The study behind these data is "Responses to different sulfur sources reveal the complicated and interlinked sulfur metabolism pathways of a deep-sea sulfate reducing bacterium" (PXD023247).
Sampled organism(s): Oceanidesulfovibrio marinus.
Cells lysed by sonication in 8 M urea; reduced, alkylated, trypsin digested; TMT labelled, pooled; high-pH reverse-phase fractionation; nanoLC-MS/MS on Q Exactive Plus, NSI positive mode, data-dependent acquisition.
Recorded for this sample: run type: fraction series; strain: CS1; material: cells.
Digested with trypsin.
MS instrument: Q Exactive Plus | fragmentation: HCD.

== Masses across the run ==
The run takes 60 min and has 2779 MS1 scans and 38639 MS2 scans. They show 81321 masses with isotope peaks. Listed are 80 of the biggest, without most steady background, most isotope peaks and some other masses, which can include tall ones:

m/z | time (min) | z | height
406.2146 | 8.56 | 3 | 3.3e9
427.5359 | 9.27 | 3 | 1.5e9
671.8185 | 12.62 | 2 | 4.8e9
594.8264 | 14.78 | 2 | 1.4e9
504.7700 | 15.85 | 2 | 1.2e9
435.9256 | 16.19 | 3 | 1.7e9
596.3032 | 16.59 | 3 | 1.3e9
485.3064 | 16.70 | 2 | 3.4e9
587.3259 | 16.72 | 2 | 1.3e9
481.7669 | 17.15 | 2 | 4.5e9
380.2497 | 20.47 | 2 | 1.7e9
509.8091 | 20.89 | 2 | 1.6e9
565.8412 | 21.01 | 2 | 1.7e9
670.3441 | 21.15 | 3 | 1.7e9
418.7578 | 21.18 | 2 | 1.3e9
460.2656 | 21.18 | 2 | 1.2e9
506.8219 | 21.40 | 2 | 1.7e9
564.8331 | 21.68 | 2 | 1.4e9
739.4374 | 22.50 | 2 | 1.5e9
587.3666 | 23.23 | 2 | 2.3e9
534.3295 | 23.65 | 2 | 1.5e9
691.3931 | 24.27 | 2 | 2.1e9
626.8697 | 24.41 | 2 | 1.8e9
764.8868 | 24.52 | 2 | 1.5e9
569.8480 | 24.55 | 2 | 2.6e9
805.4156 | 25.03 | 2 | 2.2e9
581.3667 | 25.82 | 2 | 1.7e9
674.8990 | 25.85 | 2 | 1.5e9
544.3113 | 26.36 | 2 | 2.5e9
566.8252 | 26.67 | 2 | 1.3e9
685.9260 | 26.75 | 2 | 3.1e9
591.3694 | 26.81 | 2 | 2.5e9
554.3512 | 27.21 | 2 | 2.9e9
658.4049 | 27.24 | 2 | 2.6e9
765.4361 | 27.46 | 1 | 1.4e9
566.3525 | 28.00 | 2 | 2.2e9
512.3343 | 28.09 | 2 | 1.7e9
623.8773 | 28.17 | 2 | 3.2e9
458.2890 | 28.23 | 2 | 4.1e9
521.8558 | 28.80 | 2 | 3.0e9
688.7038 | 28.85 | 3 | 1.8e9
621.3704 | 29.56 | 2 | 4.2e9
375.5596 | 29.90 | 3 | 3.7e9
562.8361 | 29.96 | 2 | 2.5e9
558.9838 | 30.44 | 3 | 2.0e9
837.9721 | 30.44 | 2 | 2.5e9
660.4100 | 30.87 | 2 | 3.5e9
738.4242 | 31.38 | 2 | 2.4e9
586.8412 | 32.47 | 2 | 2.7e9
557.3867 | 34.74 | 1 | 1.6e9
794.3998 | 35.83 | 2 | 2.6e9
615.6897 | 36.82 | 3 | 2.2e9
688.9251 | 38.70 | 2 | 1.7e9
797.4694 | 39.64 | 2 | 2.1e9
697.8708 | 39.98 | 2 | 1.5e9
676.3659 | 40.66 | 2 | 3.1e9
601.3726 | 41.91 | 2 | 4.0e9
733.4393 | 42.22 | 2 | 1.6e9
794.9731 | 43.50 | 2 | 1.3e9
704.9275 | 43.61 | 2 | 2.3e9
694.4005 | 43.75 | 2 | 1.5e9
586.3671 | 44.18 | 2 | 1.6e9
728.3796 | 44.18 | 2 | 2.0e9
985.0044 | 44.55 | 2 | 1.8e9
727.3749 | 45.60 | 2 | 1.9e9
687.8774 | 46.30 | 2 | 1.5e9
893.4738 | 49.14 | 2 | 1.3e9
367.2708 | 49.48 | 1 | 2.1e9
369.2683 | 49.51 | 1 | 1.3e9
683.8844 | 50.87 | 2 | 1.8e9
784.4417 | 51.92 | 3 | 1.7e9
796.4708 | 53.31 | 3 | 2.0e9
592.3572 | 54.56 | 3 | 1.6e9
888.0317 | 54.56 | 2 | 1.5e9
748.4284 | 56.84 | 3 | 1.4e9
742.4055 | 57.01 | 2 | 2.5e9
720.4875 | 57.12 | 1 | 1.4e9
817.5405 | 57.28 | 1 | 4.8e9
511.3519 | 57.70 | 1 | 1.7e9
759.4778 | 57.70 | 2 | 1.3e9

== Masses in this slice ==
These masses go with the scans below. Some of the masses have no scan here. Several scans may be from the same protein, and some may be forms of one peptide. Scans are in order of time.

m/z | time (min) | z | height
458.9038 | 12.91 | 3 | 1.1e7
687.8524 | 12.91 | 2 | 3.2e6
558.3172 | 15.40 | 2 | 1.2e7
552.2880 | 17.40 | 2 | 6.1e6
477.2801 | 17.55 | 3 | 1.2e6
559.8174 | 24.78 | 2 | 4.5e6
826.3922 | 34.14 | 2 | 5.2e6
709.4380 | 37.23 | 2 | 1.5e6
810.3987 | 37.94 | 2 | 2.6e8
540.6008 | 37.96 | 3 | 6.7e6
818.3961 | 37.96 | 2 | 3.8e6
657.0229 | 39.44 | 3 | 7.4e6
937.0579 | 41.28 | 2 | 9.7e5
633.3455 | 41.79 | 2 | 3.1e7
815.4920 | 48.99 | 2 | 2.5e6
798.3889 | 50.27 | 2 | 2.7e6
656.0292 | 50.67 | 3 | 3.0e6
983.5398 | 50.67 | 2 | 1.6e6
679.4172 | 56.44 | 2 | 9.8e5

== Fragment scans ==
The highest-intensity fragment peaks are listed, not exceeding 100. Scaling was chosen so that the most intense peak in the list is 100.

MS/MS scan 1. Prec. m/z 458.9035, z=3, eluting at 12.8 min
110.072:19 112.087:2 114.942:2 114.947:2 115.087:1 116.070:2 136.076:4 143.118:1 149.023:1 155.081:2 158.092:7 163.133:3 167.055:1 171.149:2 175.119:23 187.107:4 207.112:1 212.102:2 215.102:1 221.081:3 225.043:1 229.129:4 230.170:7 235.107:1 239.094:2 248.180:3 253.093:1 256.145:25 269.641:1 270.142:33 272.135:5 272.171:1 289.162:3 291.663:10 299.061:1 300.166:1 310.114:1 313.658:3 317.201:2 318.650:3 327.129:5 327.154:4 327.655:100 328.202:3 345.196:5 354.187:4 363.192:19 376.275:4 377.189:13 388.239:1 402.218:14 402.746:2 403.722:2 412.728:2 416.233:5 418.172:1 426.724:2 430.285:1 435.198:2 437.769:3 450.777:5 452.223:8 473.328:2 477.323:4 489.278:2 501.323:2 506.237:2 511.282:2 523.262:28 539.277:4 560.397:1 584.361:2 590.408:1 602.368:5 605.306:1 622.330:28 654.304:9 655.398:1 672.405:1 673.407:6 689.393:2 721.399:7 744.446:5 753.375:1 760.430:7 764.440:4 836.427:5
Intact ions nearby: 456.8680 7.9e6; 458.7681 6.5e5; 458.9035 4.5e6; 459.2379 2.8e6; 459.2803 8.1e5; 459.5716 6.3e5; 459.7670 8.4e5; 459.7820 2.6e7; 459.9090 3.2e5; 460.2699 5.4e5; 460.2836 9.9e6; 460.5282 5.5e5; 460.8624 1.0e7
Shortlist:
- [TMT6plex]-N[Deamidated]GHDVVAYNR [0.99]
From: Decarboxylating 6-phosphogluconate dehydrogenase (gnd, A0A6P1ZBD4)
Peak annotations: 110.072 Imm-H, 112.087 Imm-R-NH3, 136.076 Imm-Y, 158.092 y1-NH3, 175.119 y1, 187.107 internal DV-CO, 207.112 internal AY-CO, 215.102 internal DV, 230.170 tag ion, 235.107 internal AY, 253.093 internal HD, 270.142 b3++, 272.135 y2-NH3, 289.162 y2, 310.114 internal GHD, 317.201 a1, 318.650 b4-H2O++, 327.655 b4++, 345.196 b1, 377.189 b5++, 402.218 b2, 426.724 b6++, 435.198 y3-NH3, 452.223 y3, 506.237 y4-NH3, 511.282 a3, 523.262 y4, 539.277 b3, 605.306 y5-NH3, 622.330 y5, 654.304 b4, 721.399 y6, 753.375 b5, 836.427 y7

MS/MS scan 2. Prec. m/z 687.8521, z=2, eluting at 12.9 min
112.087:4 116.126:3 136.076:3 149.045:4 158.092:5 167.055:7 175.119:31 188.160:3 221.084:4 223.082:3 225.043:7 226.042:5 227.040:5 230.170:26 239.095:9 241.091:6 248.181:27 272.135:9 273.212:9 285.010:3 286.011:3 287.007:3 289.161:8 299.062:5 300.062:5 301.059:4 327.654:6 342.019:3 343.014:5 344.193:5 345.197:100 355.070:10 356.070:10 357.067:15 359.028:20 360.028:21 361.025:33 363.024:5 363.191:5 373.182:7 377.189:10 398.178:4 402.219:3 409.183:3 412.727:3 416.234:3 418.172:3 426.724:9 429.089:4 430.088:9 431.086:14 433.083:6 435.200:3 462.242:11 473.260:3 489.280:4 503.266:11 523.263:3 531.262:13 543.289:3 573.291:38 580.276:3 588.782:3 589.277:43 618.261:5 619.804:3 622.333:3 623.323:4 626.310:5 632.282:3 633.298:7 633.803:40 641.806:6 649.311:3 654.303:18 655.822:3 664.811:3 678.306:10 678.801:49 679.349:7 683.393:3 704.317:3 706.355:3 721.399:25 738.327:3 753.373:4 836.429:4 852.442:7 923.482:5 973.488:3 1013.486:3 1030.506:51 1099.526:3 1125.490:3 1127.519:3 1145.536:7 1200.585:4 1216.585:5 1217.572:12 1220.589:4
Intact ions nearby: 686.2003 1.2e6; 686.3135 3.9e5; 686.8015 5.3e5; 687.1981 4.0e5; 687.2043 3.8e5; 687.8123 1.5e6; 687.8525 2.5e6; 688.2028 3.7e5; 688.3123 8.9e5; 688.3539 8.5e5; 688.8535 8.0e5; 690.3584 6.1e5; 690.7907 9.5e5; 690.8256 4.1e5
Same neutral mass as scan 1, in a different charge state and at about the same time. Shared peaks include scan 1's b5++, b6++, y1, y2, y4, y5, y6 and y7.
Shortlist:
- [TMT6plex]-N[Deamidated]GHDVVAYNR [0.99]
From: Decarboxylating 6-phosphogluconate dehydrogenase (gnd, A0A6P1ZBD4)
Peak annotations: 112.087 Imm-R-NH3, 136.076 Imm-Y, 158.092 y1-NH3, 175.119 y1, 230.170 tag ion, 272.135 y2-NH3, 289.161 y2, 345.197 b1, 377.189 b5++, 402.219 b2, 409.183 internal GHDV, 426.724 b6++, 435.200 y3-NH3, 462.242 b7++, 523.263 y4, 622.333 y5, 626.310 a4, 654.303 b4, 721.399 y6, 753.373 b5, 836.429 y7, 852.442 b6, 923.482 b7, 973.488 y8, 1013.486 y9-NH3, 1030.506 y9, 1200.585 b9

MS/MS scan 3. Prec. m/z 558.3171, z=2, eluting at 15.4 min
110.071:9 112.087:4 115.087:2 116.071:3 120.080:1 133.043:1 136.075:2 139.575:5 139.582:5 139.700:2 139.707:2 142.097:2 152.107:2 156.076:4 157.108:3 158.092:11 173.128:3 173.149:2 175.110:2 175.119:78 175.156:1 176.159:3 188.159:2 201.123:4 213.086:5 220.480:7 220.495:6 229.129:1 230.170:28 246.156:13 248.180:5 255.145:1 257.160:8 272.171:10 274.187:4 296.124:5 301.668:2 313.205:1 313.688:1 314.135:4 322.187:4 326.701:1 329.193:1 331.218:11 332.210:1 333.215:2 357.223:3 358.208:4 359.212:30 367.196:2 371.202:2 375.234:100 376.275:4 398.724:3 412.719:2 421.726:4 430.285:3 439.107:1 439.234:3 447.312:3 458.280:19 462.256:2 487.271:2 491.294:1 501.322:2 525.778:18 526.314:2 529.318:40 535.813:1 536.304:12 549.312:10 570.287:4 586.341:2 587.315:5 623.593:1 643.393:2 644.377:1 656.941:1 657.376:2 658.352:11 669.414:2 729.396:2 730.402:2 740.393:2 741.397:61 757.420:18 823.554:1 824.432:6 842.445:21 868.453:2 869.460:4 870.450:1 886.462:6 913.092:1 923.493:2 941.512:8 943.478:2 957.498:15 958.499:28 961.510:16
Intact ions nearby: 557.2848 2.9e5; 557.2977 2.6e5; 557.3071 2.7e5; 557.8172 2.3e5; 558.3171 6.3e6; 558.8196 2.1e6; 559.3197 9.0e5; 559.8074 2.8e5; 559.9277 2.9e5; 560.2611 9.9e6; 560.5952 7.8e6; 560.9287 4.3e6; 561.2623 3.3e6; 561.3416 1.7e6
Shortlist:
- [TMT6plex]-EVAPDTVR [0.99]
From: Response regulator (E8L03_15860, A0ABX6NL02)
Peak annotations: 112.087 Imm-R-NH3, 157.108 y1-H2O, 158.092 y1-NH3, 173.128 internal TV-CO, 175.119 y1, 201.123 internal TV, 213.086 internal PD, 230.170 tag ion, 257.160 y2-NH3, 274.187 y2, 296.124 internal PDT-H2O, 314.135 internal PDT, 331.218 a1, 357.223 y3-H2O, 358.208 y3-NH3, 359.212 b1, 375.234 y3, 430.285 a2, 458.280 b2, 501.322 a3, 529.318 b3, 549.312 precursor-H2O++, 570.287 y5-NH3, 587.315 y5, 658.352 y6, 740.393 y7-NH3, 741.397 b5, 757.420 y7, 824.432 b6-H2O, 842.445 b6, 941.512 b7

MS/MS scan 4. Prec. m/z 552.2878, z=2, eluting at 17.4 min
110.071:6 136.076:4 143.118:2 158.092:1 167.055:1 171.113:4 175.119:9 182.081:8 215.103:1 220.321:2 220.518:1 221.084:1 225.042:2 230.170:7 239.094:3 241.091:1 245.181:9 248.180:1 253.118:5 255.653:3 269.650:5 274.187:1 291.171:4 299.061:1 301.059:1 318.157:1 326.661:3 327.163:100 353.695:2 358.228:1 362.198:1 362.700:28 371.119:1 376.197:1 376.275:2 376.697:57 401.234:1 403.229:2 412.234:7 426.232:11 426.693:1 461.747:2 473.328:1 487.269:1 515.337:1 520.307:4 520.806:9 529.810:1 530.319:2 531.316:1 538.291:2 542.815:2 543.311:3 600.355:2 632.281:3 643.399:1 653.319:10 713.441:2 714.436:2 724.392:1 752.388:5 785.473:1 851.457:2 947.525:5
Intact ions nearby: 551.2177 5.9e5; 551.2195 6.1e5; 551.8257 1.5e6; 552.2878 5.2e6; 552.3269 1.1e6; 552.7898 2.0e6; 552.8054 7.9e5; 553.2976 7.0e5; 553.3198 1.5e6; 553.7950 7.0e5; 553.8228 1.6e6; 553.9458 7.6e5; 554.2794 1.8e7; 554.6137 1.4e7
Shortlist:
- [TMT6plex]-NGHDVVAY [0.98]
From: Decarboxylating 6-phosphogluconate dehydrogenase (gnd, A0A6P1ZBD4)
Peak annotations: 110.071 Imm-H, 136.076 Imm-Y, 143.118 internal VA-CO, 171.113 internal VA, 182.081 y1, 215.103 internal DV, 230.170 tag ion, 253.118 y2, 318.157 b4-H2O++, 327.163 b4++, 376.697 b5++, 401.234 b2, 426.232 b6++, 461.747 b7++, 538.291 b3, 653.319 b4, 724.392 a5, 752.388 b5, 851.457 b6

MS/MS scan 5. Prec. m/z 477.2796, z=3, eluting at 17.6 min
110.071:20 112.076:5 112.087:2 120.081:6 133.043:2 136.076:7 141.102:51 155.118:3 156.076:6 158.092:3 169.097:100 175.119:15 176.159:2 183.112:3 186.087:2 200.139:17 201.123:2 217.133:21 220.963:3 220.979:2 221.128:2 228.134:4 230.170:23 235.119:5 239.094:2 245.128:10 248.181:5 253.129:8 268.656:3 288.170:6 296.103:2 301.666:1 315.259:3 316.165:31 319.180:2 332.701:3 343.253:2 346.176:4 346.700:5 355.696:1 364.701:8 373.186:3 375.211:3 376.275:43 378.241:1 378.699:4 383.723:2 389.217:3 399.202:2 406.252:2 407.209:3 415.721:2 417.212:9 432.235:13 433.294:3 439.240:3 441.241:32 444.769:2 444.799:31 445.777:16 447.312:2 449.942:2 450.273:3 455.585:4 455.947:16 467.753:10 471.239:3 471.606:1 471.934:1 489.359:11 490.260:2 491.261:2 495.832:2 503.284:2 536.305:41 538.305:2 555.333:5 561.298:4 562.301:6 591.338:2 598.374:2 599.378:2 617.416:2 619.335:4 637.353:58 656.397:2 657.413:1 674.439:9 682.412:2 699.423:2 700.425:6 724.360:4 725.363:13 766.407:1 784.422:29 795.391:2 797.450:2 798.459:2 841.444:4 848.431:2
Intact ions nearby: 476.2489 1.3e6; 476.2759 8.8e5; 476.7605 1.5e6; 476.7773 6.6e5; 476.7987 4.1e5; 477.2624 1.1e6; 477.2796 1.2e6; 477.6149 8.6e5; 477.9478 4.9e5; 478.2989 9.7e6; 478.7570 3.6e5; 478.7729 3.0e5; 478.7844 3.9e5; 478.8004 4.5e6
Shortlist:
- [TMT6plex]-IM[Oxidation]EHGQLK[TMT6plex] [0.90]
From: AarF/ABC1/UbiB kinase family protein (DQK91_09495, A0A6P1ZI11)
Peak annotations: 110.071 Imm-H, 230.170 tag ion, 315.259 a1, 343.253 b1, 376.275 y1, 378.699 b4++, 406.252 y5++, 407.209 b5++, 455.947 precursor-CH4SO+++, 471.239 b6++, 471.606 precursor-NH3+++, 489.359 y2, 555.333 b3-CH4SO, 591.338 a3, 617.416 y3, 619.335 b3, 657.413 y4-NH3, 674.439 y4

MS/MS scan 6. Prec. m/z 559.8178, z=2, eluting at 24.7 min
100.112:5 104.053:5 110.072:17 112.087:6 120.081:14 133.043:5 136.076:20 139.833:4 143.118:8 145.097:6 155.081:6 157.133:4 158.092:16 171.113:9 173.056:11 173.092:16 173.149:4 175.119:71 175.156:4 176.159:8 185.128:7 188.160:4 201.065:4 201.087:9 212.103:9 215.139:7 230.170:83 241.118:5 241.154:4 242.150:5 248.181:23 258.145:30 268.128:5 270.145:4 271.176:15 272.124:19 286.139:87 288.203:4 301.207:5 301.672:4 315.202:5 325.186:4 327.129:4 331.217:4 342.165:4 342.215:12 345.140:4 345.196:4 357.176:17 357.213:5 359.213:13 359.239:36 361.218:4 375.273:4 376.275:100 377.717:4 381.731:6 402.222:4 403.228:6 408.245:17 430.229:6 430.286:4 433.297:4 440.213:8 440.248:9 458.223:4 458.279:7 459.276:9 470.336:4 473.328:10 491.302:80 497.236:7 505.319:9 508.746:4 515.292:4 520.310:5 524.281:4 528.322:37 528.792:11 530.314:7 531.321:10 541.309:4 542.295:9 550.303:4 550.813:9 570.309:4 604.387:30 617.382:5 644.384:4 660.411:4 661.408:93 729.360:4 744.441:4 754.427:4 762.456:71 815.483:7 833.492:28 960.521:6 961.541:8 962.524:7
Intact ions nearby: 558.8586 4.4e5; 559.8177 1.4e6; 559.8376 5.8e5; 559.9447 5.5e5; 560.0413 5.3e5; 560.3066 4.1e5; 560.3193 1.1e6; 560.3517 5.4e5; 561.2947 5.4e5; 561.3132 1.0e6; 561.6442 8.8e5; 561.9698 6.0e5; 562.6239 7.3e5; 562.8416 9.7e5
Shortlist:
- DGLATGLDK[TMT6plex] [0.99]
From: Hydroxylamine oxidase (E8L03_02115, A0ABX6NC93)
Peak annotations: 143.118 internal GL-CO, 145.097 internal AT-CO, 155.081 internal AT-H2O, 157.133 internal LA-CO, 171.113 internal GL, 173.056 b2, 173.092 internal AT, 185.128 internal LA, 230.170 tag ion, 242.150 internal GLA, 258.145 a3, 268.128 b3-H2O, 286.139 b3, 357.176 b4, 376.275 y1, 381.731 y5++, 408.245 y6-H2O++, 430.229 a5, 440.213 b5-H2O, 458.223 b5, 491.302 y2, 497.236 b6-H2O, 550.813 precursor-H2O++, 604.387 y3, 644.384 y4-NH3, 661.408 y4, 744.441 y5-H2O, 762.456 y5, 815.483 y6-H2O, 833.492 y6

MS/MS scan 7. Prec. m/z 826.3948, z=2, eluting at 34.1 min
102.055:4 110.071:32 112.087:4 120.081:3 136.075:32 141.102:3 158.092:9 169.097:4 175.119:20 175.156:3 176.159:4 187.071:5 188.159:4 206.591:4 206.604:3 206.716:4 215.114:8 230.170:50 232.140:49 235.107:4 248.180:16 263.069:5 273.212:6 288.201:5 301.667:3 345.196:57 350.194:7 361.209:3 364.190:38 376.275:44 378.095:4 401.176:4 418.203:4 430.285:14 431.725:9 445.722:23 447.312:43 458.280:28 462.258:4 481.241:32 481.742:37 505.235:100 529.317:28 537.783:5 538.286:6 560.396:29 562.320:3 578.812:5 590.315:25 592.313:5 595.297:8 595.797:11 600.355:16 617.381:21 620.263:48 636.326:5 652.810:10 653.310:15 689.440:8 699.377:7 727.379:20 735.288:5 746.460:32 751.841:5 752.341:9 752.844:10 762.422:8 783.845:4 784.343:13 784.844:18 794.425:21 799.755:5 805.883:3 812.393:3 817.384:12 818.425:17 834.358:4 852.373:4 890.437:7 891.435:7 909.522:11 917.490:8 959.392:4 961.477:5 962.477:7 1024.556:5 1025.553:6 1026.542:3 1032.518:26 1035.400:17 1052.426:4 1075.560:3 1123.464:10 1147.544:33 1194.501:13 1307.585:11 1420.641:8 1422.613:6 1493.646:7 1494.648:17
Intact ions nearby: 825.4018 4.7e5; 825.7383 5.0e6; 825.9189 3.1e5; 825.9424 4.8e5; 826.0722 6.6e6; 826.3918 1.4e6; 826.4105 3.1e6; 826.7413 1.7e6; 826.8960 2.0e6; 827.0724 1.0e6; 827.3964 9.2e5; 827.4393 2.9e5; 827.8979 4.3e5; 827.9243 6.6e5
Shortlist:
- [TMT6plex]-DIAAW[Dioxidation]VDDSGEGR [0.90]
From: Decarboxylating 6-phosphogluconate dehydrogenase (gnd, A0A6P1ZBD4)
Peak annotations: 102.055 Imm-E, 112.087 Imm-R-NH3, 158.092 y1-NH3, 175.119 y1, 215.114 y2-NH3, 230.170 tag ion, 232.140 y2, 345.196 b1, 401.176 y4-NH3, 418.203 y4, 430.285 a2, 458.280 b2, 505.235 y5, 529.317 b3, 600.355 b4, 620.263 y6, 735.288 y7, 817.384 precursor-H2O++, 818.425 b5, 834.358 y8, 917.490 b6, 1032.518 b7, 1035.400 y9-NH3, 1052.426 y9, 1123.464 y10, 1147.544 b8, 1194.501 y11, 1307.585 y12, 1420.641 b11

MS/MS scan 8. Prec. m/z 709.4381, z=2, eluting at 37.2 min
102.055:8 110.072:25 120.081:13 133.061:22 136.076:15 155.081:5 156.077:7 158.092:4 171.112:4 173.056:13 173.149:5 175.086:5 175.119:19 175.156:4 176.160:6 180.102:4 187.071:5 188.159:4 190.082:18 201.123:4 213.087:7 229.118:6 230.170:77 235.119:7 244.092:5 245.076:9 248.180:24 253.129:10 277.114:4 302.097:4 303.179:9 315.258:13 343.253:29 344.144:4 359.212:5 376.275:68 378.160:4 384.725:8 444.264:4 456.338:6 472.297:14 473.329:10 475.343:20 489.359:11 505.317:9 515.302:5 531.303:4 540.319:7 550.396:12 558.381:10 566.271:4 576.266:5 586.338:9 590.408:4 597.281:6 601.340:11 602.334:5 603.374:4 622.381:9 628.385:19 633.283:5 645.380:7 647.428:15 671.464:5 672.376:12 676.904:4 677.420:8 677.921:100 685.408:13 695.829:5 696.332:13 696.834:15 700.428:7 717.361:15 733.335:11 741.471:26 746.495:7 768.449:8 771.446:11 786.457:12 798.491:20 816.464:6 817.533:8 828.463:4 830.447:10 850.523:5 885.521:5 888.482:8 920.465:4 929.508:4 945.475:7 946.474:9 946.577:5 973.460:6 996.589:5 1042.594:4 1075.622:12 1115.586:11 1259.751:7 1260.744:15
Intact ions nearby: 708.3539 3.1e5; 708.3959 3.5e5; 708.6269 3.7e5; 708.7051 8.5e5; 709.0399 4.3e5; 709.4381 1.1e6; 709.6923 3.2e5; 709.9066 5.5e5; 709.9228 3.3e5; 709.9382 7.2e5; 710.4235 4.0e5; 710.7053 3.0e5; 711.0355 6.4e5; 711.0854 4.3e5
Shortlist:
- [TMT6plex]-ELLENTLK[TMT6plex] [0.90]
From: Response regulator (E8L03_15860, A0ABX6NL02)
Peak annotations: 102.055 Imm-E, 230.170 tag ion, 359.212 b1, 376.275 y1, 472.297 b2, 489.359 y2, 590.408 y3, 700.428 precursor-H2O++, 816.464 y5-NH3, 828.463 b5, 929.508 b6, 946.577 y6, 1042.594 b7

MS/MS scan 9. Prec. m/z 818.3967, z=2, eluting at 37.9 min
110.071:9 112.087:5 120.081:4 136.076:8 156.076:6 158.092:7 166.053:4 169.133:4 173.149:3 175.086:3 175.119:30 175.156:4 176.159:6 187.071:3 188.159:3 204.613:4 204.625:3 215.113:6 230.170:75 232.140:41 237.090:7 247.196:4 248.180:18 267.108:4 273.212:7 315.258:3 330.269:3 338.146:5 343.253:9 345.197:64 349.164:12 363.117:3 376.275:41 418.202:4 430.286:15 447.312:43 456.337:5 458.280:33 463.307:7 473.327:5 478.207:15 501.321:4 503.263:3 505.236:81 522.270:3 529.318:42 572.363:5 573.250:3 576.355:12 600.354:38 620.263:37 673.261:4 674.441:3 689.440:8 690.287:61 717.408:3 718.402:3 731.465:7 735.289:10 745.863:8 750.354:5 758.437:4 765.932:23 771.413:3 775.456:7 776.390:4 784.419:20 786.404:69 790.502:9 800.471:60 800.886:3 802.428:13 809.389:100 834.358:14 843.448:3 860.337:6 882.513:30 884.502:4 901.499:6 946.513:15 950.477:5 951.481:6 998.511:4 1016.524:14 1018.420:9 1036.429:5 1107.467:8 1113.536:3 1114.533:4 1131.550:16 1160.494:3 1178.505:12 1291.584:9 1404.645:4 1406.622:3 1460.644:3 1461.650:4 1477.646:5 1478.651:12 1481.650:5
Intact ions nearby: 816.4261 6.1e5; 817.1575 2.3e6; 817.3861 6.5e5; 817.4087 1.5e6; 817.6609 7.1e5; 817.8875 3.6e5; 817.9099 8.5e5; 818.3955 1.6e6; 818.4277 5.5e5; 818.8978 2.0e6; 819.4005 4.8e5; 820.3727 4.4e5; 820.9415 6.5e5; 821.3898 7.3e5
Against scan 7, this peptide measures about 16.00 Da lighter. The peaks in common include scan 7's b4, y1, y2, y4, y5, y6, y7 and y8. Shifted by that mass: scan 7's b5 to 802.428, b6 to 901.499, b7 to 1016.524, b8 to 1131.550, b11 to 1404.645.
Shortlist:
- [TMT6plex]-DIAAW[Oxidation]VDDSGEGR [0.90]
From: Decarboxylating 6-phosphogluconate dehydrogenase (gnd, A0A6P1ZBD4)
Peak annotations: 112.087 Imm-R-NH3, 158.092 y1-NH3, 175.119 y1, 187.071 internal GE, 215.113 y2-NH3, 230.170 tag ion, 232.140 y2, 345.197 b1, 418.202 y4, 430.286 a2, 458.280 b2, 501.321 a3, 505.236 y5, 529.318 b3, 572.363 a4, 600.354 b4, 620.263 y6, 735.289 y7, 784.419 b5-H2O, 802.428 b5, 809.389 precursor-H2O++, 834.358 y8, 901.499 b6, 998.511 b7-H2O, 1016.524 b7, 1018.420 y9-H2O, 1036.429 y9, 1107.467 y10, 1113.536 b8-H2O, 1114.533 b8-H2O iso1, 1131.550 b8, 1160.494 y11-H2O, 1178.505 y11, 1291.584 y12, 1404.645 b11

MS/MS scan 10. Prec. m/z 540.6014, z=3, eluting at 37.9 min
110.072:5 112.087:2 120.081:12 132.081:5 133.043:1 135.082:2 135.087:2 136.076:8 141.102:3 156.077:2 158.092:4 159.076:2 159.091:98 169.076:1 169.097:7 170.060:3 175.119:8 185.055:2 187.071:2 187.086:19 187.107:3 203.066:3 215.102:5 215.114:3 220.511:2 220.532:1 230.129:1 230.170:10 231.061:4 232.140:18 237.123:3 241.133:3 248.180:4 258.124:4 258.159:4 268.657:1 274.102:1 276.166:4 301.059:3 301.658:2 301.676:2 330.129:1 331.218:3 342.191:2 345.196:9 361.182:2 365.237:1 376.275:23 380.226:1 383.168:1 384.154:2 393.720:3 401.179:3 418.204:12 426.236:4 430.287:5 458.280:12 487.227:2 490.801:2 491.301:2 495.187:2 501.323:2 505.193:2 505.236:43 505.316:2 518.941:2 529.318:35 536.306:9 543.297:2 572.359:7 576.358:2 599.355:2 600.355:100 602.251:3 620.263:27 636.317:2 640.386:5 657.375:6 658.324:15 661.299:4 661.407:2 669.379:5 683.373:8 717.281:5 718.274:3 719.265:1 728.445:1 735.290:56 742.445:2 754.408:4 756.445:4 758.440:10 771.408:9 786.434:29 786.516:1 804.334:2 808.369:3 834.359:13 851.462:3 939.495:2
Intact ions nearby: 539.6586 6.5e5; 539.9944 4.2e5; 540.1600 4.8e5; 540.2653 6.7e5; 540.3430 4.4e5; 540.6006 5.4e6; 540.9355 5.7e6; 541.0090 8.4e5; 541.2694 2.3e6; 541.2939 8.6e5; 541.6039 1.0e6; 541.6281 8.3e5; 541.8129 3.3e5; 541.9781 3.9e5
Against scan 9, the neutral mass is about 16.00 Da lighter. Recurring here: scan 9's b4, y1, y2, y4, y5, y6, y7 and y8. Shifted by that mass: scan 9's b5 to 786.434.
Shortlist:
- [TMT6plex]-DIAAWVDDSGEGR [0.99]
From: Decarboxylating 6-phosphogluconate dehydrogenase (gnd, A0A6P1ZBD4)
Peak annotations: 112.087 Imm-R-NH3, 158.092 y1-NH3, 159.076 internal GE-CO, 159.091 Imm-W, 175.119 y1, 185.055 internal DS-H2O, 187.071 internal GE, 187.107 internal VD-CO, 203.066 internal DS, 215.102 internal VD, 215.114 y2-NH3, 230.129 internal AW-CO, 230.170 tag ion, 231.061 internal DD, 232.140 y2, 258.124 internal AW, 274.102 internal SGE, 330.129 internal VDD, 345.196 b1, 361.182 y3, 401.179 y4-NH3, 418.204 y4, 430.287 a2, 458.280 b2, 487.227 y5-H2O, 501.323 a3, 505.236 y5, 529.318 b3, 572.359 a4, 600.355 b4, 602.251 y6-H2O, 620.263 y6, 717.281 y7-H2O, 735.290 y7, 758.440 a5, 786.434 b5, 834.359 y8
Probably co-isolated: [TMT6plex]-TPDDLPAFC[Carbamidomethyl]K[TMT6plex] (3+), giving 376.275 y1, 536.306 y2, 543.297 b3, 658.324 b4, 683.373 y3, 754.408 y4, 771.408 b5, 851.462 y5, 939.495 b7

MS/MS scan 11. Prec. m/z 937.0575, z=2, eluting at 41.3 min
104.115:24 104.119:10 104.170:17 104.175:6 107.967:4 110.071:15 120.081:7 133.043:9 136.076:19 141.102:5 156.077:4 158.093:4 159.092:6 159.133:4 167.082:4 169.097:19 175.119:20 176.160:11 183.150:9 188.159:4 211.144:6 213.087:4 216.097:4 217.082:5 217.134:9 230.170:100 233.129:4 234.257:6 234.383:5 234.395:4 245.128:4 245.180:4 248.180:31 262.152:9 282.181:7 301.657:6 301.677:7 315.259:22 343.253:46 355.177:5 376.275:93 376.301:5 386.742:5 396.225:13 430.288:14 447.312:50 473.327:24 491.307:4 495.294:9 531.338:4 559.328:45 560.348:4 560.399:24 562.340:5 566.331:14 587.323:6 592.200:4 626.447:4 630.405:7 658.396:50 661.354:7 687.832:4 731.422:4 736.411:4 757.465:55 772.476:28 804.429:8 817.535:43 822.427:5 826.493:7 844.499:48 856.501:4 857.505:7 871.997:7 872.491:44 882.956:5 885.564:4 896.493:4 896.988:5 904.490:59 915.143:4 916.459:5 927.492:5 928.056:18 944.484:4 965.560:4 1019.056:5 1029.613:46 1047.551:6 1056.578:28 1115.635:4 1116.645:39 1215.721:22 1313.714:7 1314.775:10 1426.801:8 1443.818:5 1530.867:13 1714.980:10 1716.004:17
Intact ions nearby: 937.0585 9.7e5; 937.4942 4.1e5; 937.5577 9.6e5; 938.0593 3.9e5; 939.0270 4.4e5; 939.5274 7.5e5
Shortlist:
- [TMT6plex]-ISEVVSPDGTVIAK[TMT6plex] [0.99]
From: Hydroxylamine oxidase (E8L03_02115, A0ABX6NC93)
Peak annotations: 213.087 internal PD, 217.082 internal SE, 230.170 tag ion, 315.259 a1, 343.253 b1, 376.275 y1, 430.288 b2, 447.312 y2, 531.338 a3, 559.328 b3, 560.399 y3, 630.405 a4, 658.396 b4, 757.465 b5, 817.535 y6, 826.493 b6-H2O, 844.499 b6, 928.056 precursor-H2O++, 1029.613 y8, 1056.578 b8, 1116.645 y9, 1215.721 y10, 1313.714 b11, 1314.775 y11, 1426.801 b12, 1443.818 y12, 1530.867 y13

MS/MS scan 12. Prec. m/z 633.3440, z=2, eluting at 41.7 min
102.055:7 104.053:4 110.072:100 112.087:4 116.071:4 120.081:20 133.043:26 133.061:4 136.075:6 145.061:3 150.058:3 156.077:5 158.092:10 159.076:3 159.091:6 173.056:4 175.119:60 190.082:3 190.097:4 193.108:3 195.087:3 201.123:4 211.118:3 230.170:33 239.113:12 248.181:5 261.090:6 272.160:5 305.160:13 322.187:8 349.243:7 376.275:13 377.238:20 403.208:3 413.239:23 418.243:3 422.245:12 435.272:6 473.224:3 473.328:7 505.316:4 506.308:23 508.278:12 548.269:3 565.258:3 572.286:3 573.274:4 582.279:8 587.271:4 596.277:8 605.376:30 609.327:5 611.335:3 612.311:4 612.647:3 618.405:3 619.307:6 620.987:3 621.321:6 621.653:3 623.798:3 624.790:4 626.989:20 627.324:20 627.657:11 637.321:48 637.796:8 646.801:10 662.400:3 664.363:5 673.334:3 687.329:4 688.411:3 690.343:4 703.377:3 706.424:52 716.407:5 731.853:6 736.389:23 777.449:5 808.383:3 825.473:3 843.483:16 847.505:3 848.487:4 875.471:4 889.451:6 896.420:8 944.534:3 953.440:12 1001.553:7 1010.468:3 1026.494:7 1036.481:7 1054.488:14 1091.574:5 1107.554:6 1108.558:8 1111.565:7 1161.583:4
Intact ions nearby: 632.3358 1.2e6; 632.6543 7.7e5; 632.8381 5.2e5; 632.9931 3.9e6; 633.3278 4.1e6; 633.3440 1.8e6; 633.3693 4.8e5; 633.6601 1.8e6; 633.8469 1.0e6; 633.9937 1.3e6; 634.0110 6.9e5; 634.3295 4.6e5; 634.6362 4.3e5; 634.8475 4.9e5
Shortlist:
- [TMT6plex]-FWTLAQDR [0.80]
- something else [0.20]
From: DNA polymerase III subunit delta (E8L03_06665, A0ABX6NDE8), if the peptide is right
Peak annotations: 112.087 Imm-R-NH3, 120.081 Imm-F, 158.092 y1-NH3, 159.091 Imm-W, 175.119 y1, 230.170 tag ion, 349.243 a1, 377.238 b1, 664.363 b3, 703.377 y6, 777.449 b4, 848.487 b5, 889.451 y7, 1091.574 b7
Probably co-isolated: [TMT6plex]-FMEVC[Carbamidomethyl]GTHTVAIFR (3+), giving 322.187 y2, 435.272 y3, 506.308 y4, 508.278 b2, 605.376 y5, 637.321 b3, 706.424 y6, 736.389 b4, 843.483 y7, 896.420 b5, 944.534 y8, 953.440 b6, 1001.553 y9, 1054.488 b7, 1161.583 y10

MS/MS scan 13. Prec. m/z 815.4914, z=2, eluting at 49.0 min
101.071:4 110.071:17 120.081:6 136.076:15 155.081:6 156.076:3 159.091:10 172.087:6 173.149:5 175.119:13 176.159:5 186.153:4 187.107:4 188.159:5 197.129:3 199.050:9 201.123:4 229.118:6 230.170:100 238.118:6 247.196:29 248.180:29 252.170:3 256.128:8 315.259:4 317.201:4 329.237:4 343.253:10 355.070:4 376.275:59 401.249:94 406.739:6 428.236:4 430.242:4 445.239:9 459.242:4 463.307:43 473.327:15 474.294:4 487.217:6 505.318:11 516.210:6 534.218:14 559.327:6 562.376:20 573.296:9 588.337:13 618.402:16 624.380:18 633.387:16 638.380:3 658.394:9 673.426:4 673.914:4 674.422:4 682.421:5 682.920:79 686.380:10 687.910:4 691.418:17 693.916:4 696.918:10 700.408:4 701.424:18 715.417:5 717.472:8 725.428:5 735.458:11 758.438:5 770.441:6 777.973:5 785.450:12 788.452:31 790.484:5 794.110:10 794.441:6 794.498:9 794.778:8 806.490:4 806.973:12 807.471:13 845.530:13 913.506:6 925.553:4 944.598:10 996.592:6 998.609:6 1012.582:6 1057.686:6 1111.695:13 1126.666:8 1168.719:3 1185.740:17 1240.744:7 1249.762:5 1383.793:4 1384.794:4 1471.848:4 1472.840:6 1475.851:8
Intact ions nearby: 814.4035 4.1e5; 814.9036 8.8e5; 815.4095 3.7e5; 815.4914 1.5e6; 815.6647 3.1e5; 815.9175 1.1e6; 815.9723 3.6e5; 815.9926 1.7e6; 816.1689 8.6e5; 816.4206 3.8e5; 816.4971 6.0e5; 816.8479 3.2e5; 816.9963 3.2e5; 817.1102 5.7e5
Shortlist:
- [TMT6plex]-QWQLLNIEK[TMT6plex] [0.35]
- something else [0.65]
From: Response regulator (E8L03_15860, A0ABX6NL02), if the peptide is right
Peak annotations: 101.071 Imm-Q, 159.091 Imm-W, 230.170 tag ion, 376.275 y1, 505.318 y2, 618.402 y3, 715.417 y4-NH3, 785.450 b4, 806.490 precursor-H2O++, 806.973 precursor-NH3++, 807.471 precursor-NH3++ iso1, 845.530 y5, 1012.582 b6

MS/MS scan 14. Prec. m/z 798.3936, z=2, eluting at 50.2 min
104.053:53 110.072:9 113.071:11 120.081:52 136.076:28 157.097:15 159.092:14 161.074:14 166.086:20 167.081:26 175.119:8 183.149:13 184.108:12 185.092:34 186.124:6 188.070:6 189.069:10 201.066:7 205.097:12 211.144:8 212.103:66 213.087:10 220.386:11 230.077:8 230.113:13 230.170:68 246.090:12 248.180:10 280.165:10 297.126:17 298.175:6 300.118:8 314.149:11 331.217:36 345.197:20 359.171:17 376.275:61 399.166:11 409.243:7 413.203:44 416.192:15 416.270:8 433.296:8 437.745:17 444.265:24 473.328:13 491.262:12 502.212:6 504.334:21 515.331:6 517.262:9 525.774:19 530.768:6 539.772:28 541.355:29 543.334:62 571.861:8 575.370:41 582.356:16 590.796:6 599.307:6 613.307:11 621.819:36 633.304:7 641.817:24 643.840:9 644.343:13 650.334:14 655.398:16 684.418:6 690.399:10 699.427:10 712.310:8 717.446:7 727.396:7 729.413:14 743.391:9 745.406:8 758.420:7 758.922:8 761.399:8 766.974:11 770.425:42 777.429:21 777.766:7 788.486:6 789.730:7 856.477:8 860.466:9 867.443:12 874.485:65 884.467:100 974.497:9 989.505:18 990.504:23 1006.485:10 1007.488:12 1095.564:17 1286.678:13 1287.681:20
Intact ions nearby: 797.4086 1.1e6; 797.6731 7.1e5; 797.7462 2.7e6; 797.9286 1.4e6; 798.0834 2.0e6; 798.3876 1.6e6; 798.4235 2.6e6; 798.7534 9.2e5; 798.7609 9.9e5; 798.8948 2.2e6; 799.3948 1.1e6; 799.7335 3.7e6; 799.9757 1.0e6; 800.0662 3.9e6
Shortlist:
- [TMT6plex]-TPINDNPNFGMF [0.99]
From: AarF/ABC1/UbiB kinase family protein (DQK91_09495, A0A6P1ZI11)
Peak annotations: 104.053 Imm-M, 120.081 Imm-F, 166.086 y1, 230.170 tag ion, 297.126 y2, 331.217 b1, 359.171 internal PNF, 416.192 internal PNFG, 541.355 b3, 655.398 b4, 712.310 y6, 770.425 b5, 856.477 a6, 867.443 b6-NH3, 884.467 b6, 1095.564 b8

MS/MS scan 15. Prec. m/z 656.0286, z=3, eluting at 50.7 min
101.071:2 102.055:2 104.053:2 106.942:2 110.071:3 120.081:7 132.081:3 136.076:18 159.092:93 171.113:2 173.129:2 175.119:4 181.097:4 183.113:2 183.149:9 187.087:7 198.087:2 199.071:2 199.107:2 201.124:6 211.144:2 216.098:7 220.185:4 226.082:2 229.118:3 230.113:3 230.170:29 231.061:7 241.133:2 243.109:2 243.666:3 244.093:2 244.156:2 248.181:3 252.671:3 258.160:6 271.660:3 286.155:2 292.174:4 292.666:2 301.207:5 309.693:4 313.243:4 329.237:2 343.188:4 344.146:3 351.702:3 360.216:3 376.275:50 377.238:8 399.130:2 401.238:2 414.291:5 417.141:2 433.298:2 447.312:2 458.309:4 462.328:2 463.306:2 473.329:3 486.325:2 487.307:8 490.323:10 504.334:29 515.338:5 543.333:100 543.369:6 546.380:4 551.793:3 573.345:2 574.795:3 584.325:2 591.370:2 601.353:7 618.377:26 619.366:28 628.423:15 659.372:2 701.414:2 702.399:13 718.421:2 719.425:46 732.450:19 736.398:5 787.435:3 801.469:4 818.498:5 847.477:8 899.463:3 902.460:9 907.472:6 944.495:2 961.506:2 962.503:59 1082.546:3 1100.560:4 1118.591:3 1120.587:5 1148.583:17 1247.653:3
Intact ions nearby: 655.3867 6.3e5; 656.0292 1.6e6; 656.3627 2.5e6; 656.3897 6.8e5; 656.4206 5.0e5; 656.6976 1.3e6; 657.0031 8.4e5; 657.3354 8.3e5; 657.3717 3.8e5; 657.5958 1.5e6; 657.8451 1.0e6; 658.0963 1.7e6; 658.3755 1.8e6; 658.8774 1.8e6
Shortlist:
- [TMT6plex]-FIELN[Deamidated]DWVTNQK[TMT6plex] [0.99]
From: Hydroxylamine oxidase (E8L03_02115, A0ABX6NC93)
Peak annotations: 101.071 Imm-Q, 102.055 Imm-E, 120.081 Imm-F, 159.092 Imm-W, 173.129 internal VT-CO, 183.113 internal VT-H2O, 198.087 internal TN-H2O, 201.124 internal VT, 216.098 internal TN, 229.118 internal LN[Deamidated], 230.170 tag ion, 231.061 internal N[Deamidated]D, 243.109 internal NQ, 244.156 y2-NH3++, 252.671 y2++, 258.160 internal WV-CO, 286.155 internal WV, 309.693 y3++, 344.146 internal LN[Deamidated]D, 351.702 y4-NH3++, 360.216 y4++, 376.275 y1, 377.238 b1, 401.238 y5-NH3++, 417.141 internal N[Deamidated]DW, 462.328 a2, 486.325 y2-H2O, 487.307 y2-NH3, 490.323 b2, 504.334 y2, 551.793 y7-NH3++, 591.370 a3, 601.353 b3-H2O, 618.377 y3, 619.366 b3, 701.414 y4-H2O, 702.399 y4-NH3, 719.425 y4, 732.450 b4, 801.469 y5-NH3, 818.498 y5, 847.477 b5, 944.495 b6-H2O, 962.503 b6, 1120.587 a7, 1148.583 b7, 1247.653 b8

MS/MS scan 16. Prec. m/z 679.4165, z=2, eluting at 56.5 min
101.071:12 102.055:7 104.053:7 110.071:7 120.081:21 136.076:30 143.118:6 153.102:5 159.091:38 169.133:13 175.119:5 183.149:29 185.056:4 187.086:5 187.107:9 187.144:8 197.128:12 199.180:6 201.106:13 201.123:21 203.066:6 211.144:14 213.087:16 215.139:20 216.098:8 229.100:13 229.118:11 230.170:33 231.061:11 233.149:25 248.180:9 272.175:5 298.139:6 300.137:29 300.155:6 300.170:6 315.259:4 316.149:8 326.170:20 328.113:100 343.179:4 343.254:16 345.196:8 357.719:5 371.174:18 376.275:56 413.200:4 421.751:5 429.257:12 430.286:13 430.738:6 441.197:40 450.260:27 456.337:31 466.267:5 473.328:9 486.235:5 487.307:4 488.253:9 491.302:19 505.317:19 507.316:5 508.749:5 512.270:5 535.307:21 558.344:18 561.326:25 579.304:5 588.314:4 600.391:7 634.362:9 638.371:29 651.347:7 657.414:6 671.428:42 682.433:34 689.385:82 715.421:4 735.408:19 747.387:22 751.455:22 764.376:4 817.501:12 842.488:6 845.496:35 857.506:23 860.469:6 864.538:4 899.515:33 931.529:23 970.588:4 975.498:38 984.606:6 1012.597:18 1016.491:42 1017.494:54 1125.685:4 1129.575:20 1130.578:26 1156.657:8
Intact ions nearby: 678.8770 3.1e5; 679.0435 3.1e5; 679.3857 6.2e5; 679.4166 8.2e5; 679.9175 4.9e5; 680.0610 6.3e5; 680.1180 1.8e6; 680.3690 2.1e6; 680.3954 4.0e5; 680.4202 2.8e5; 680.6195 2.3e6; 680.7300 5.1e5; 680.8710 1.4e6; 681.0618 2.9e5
Shortlist:
- [TMT6plex]-LSGLGGQGIITL [0.90]
From: Pyruvate ferredoxin oxidoreductase (E8L03_02030, A0ABX6NDV6)
Peak annotations: 101.071 Imm-Q, 215.139 y2-H2O, 230.170 tag ion, 233.149 y2, 315.259 a1, 343.254 b1, 430.286 b2, 487.307 b3, 600.391 b4, 657.414 b5, 842.488 b7, 899.515 b8, 984.606 a9, 1012.597 b9, 1125.685 b10

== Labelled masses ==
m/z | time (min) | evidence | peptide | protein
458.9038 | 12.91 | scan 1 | [TMT6plex]-N[Deamidated]GHDVVAYNR | gnd
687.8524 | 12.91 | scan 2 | [TMT6plex]-N[Deamidated]GHDVVAYNR | gnd
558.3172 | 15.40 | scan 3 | [TMT6plex]-EVAPDTVR | Response regulator (A0ABX6NL02)
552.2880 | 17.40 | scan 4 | [TMT6plex]-NGHDVVAY | gnd
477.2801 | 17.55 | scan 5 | [TMT6plex]-IM[Oxidation]EHGQLK[TMT6plex] | AarF/ABC1/UbiB kinase family protein (A0A6P1ZI11)
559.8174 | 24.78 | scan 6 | DGLATGLDK[TMT6plex] | Hydroxylamine oxidase (A0ABX6NC93)
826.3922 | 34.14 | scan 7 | [TMT6plex]-DIAAW[Dioxidation]VDDSGEGR | gnd
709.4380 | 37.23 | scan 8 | [TMT6plex]-ELLENTLK[TMT6plex] | Response regulator (A0ABX6NL02)
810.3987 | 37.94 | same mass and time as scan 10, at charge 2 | [TMT6plex]-DIAAWVDDSGEGR | gnd
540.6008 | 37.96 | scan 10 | [TMT6plex]-DIAAWVDDSGEGR | gnd
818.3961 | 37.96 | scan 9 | [TMT6plex]-DIAAW[Oxidation]VDDSGEGR | gnd
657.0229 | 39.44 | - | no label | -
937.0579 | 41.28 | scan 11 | [TMT6plex]-ISEVVSPDGTVIAK[TMT6plex] | Hydroxylamine oxidase (A0ABX6NC93)
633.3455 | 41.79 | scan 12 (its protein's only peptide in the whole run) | [TMT6plex]-FWTLAQDR (uncertain) | DNA polymerase III subunit delta (A0ABX6NDE8), if the peptide is right (rests on one peptide)
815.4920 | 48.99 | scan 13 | [TMT6plex]-QWQLLNIEK[TMT6plex] (only a guess) | Response regulator (A0ABX6NL02), if the peptide is right
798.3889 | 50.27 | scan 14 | [TMT6plex]-TPINDNPNFGMF | AarF/ABC1/UbiB kinase family protein (A0A6P1ZI11)
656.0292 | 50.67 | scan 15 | [TMT6plex]-FIELN[Deamidated]DWVTNQK[TMT6plex] | Hydroxylamine oxidase (A0ABX6NC93)
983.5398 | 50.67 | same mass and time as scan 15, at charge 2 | [TMT6plex]-FIELN[Deamidated]DWVTNQK[TMT6plex] | Hydroxylamine oxidase (A0ABX6NC93)
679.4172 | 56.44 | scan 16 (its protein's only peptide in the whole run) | [TMT6plex]-LSGLGGQGIITL | Pyruvate ferredoxin oxidoreductase (A0ABX6NDV6) (rests on one peptide)

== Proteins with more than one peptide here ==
- Scans 1, 2, 4, 7, 9 and 10: 3 peptides of Decarboxylating 6-phosphogluconate dehydrogenase (gnd, A0A6P1ZBD4). These scans cover residues 22-31 and 238-250 of its 303 residues.
- Scans 3 and 8: 2 peptides of Response regulator (E8L03_15860, A0ABX6NL02). These scans cover residues 71-78 and 131-138 of its 406 residues. Scan 13 may belong here too.
- Scans 5 and 14: 2 peptides of AarF/ABC1/UbiB kinase family protein (DQK91_09495, A0A6P1ZI11). These scans cover residues 373-384 and 475-482 of its 559 residues.
- Scans 6, 11 and 15: 3 peptides of Hydroxylamine oxidase (E8L03_02115, A0ABX6NC93). These scans cover residues 314-327, 436-444 and 494-505 of its 513 residues.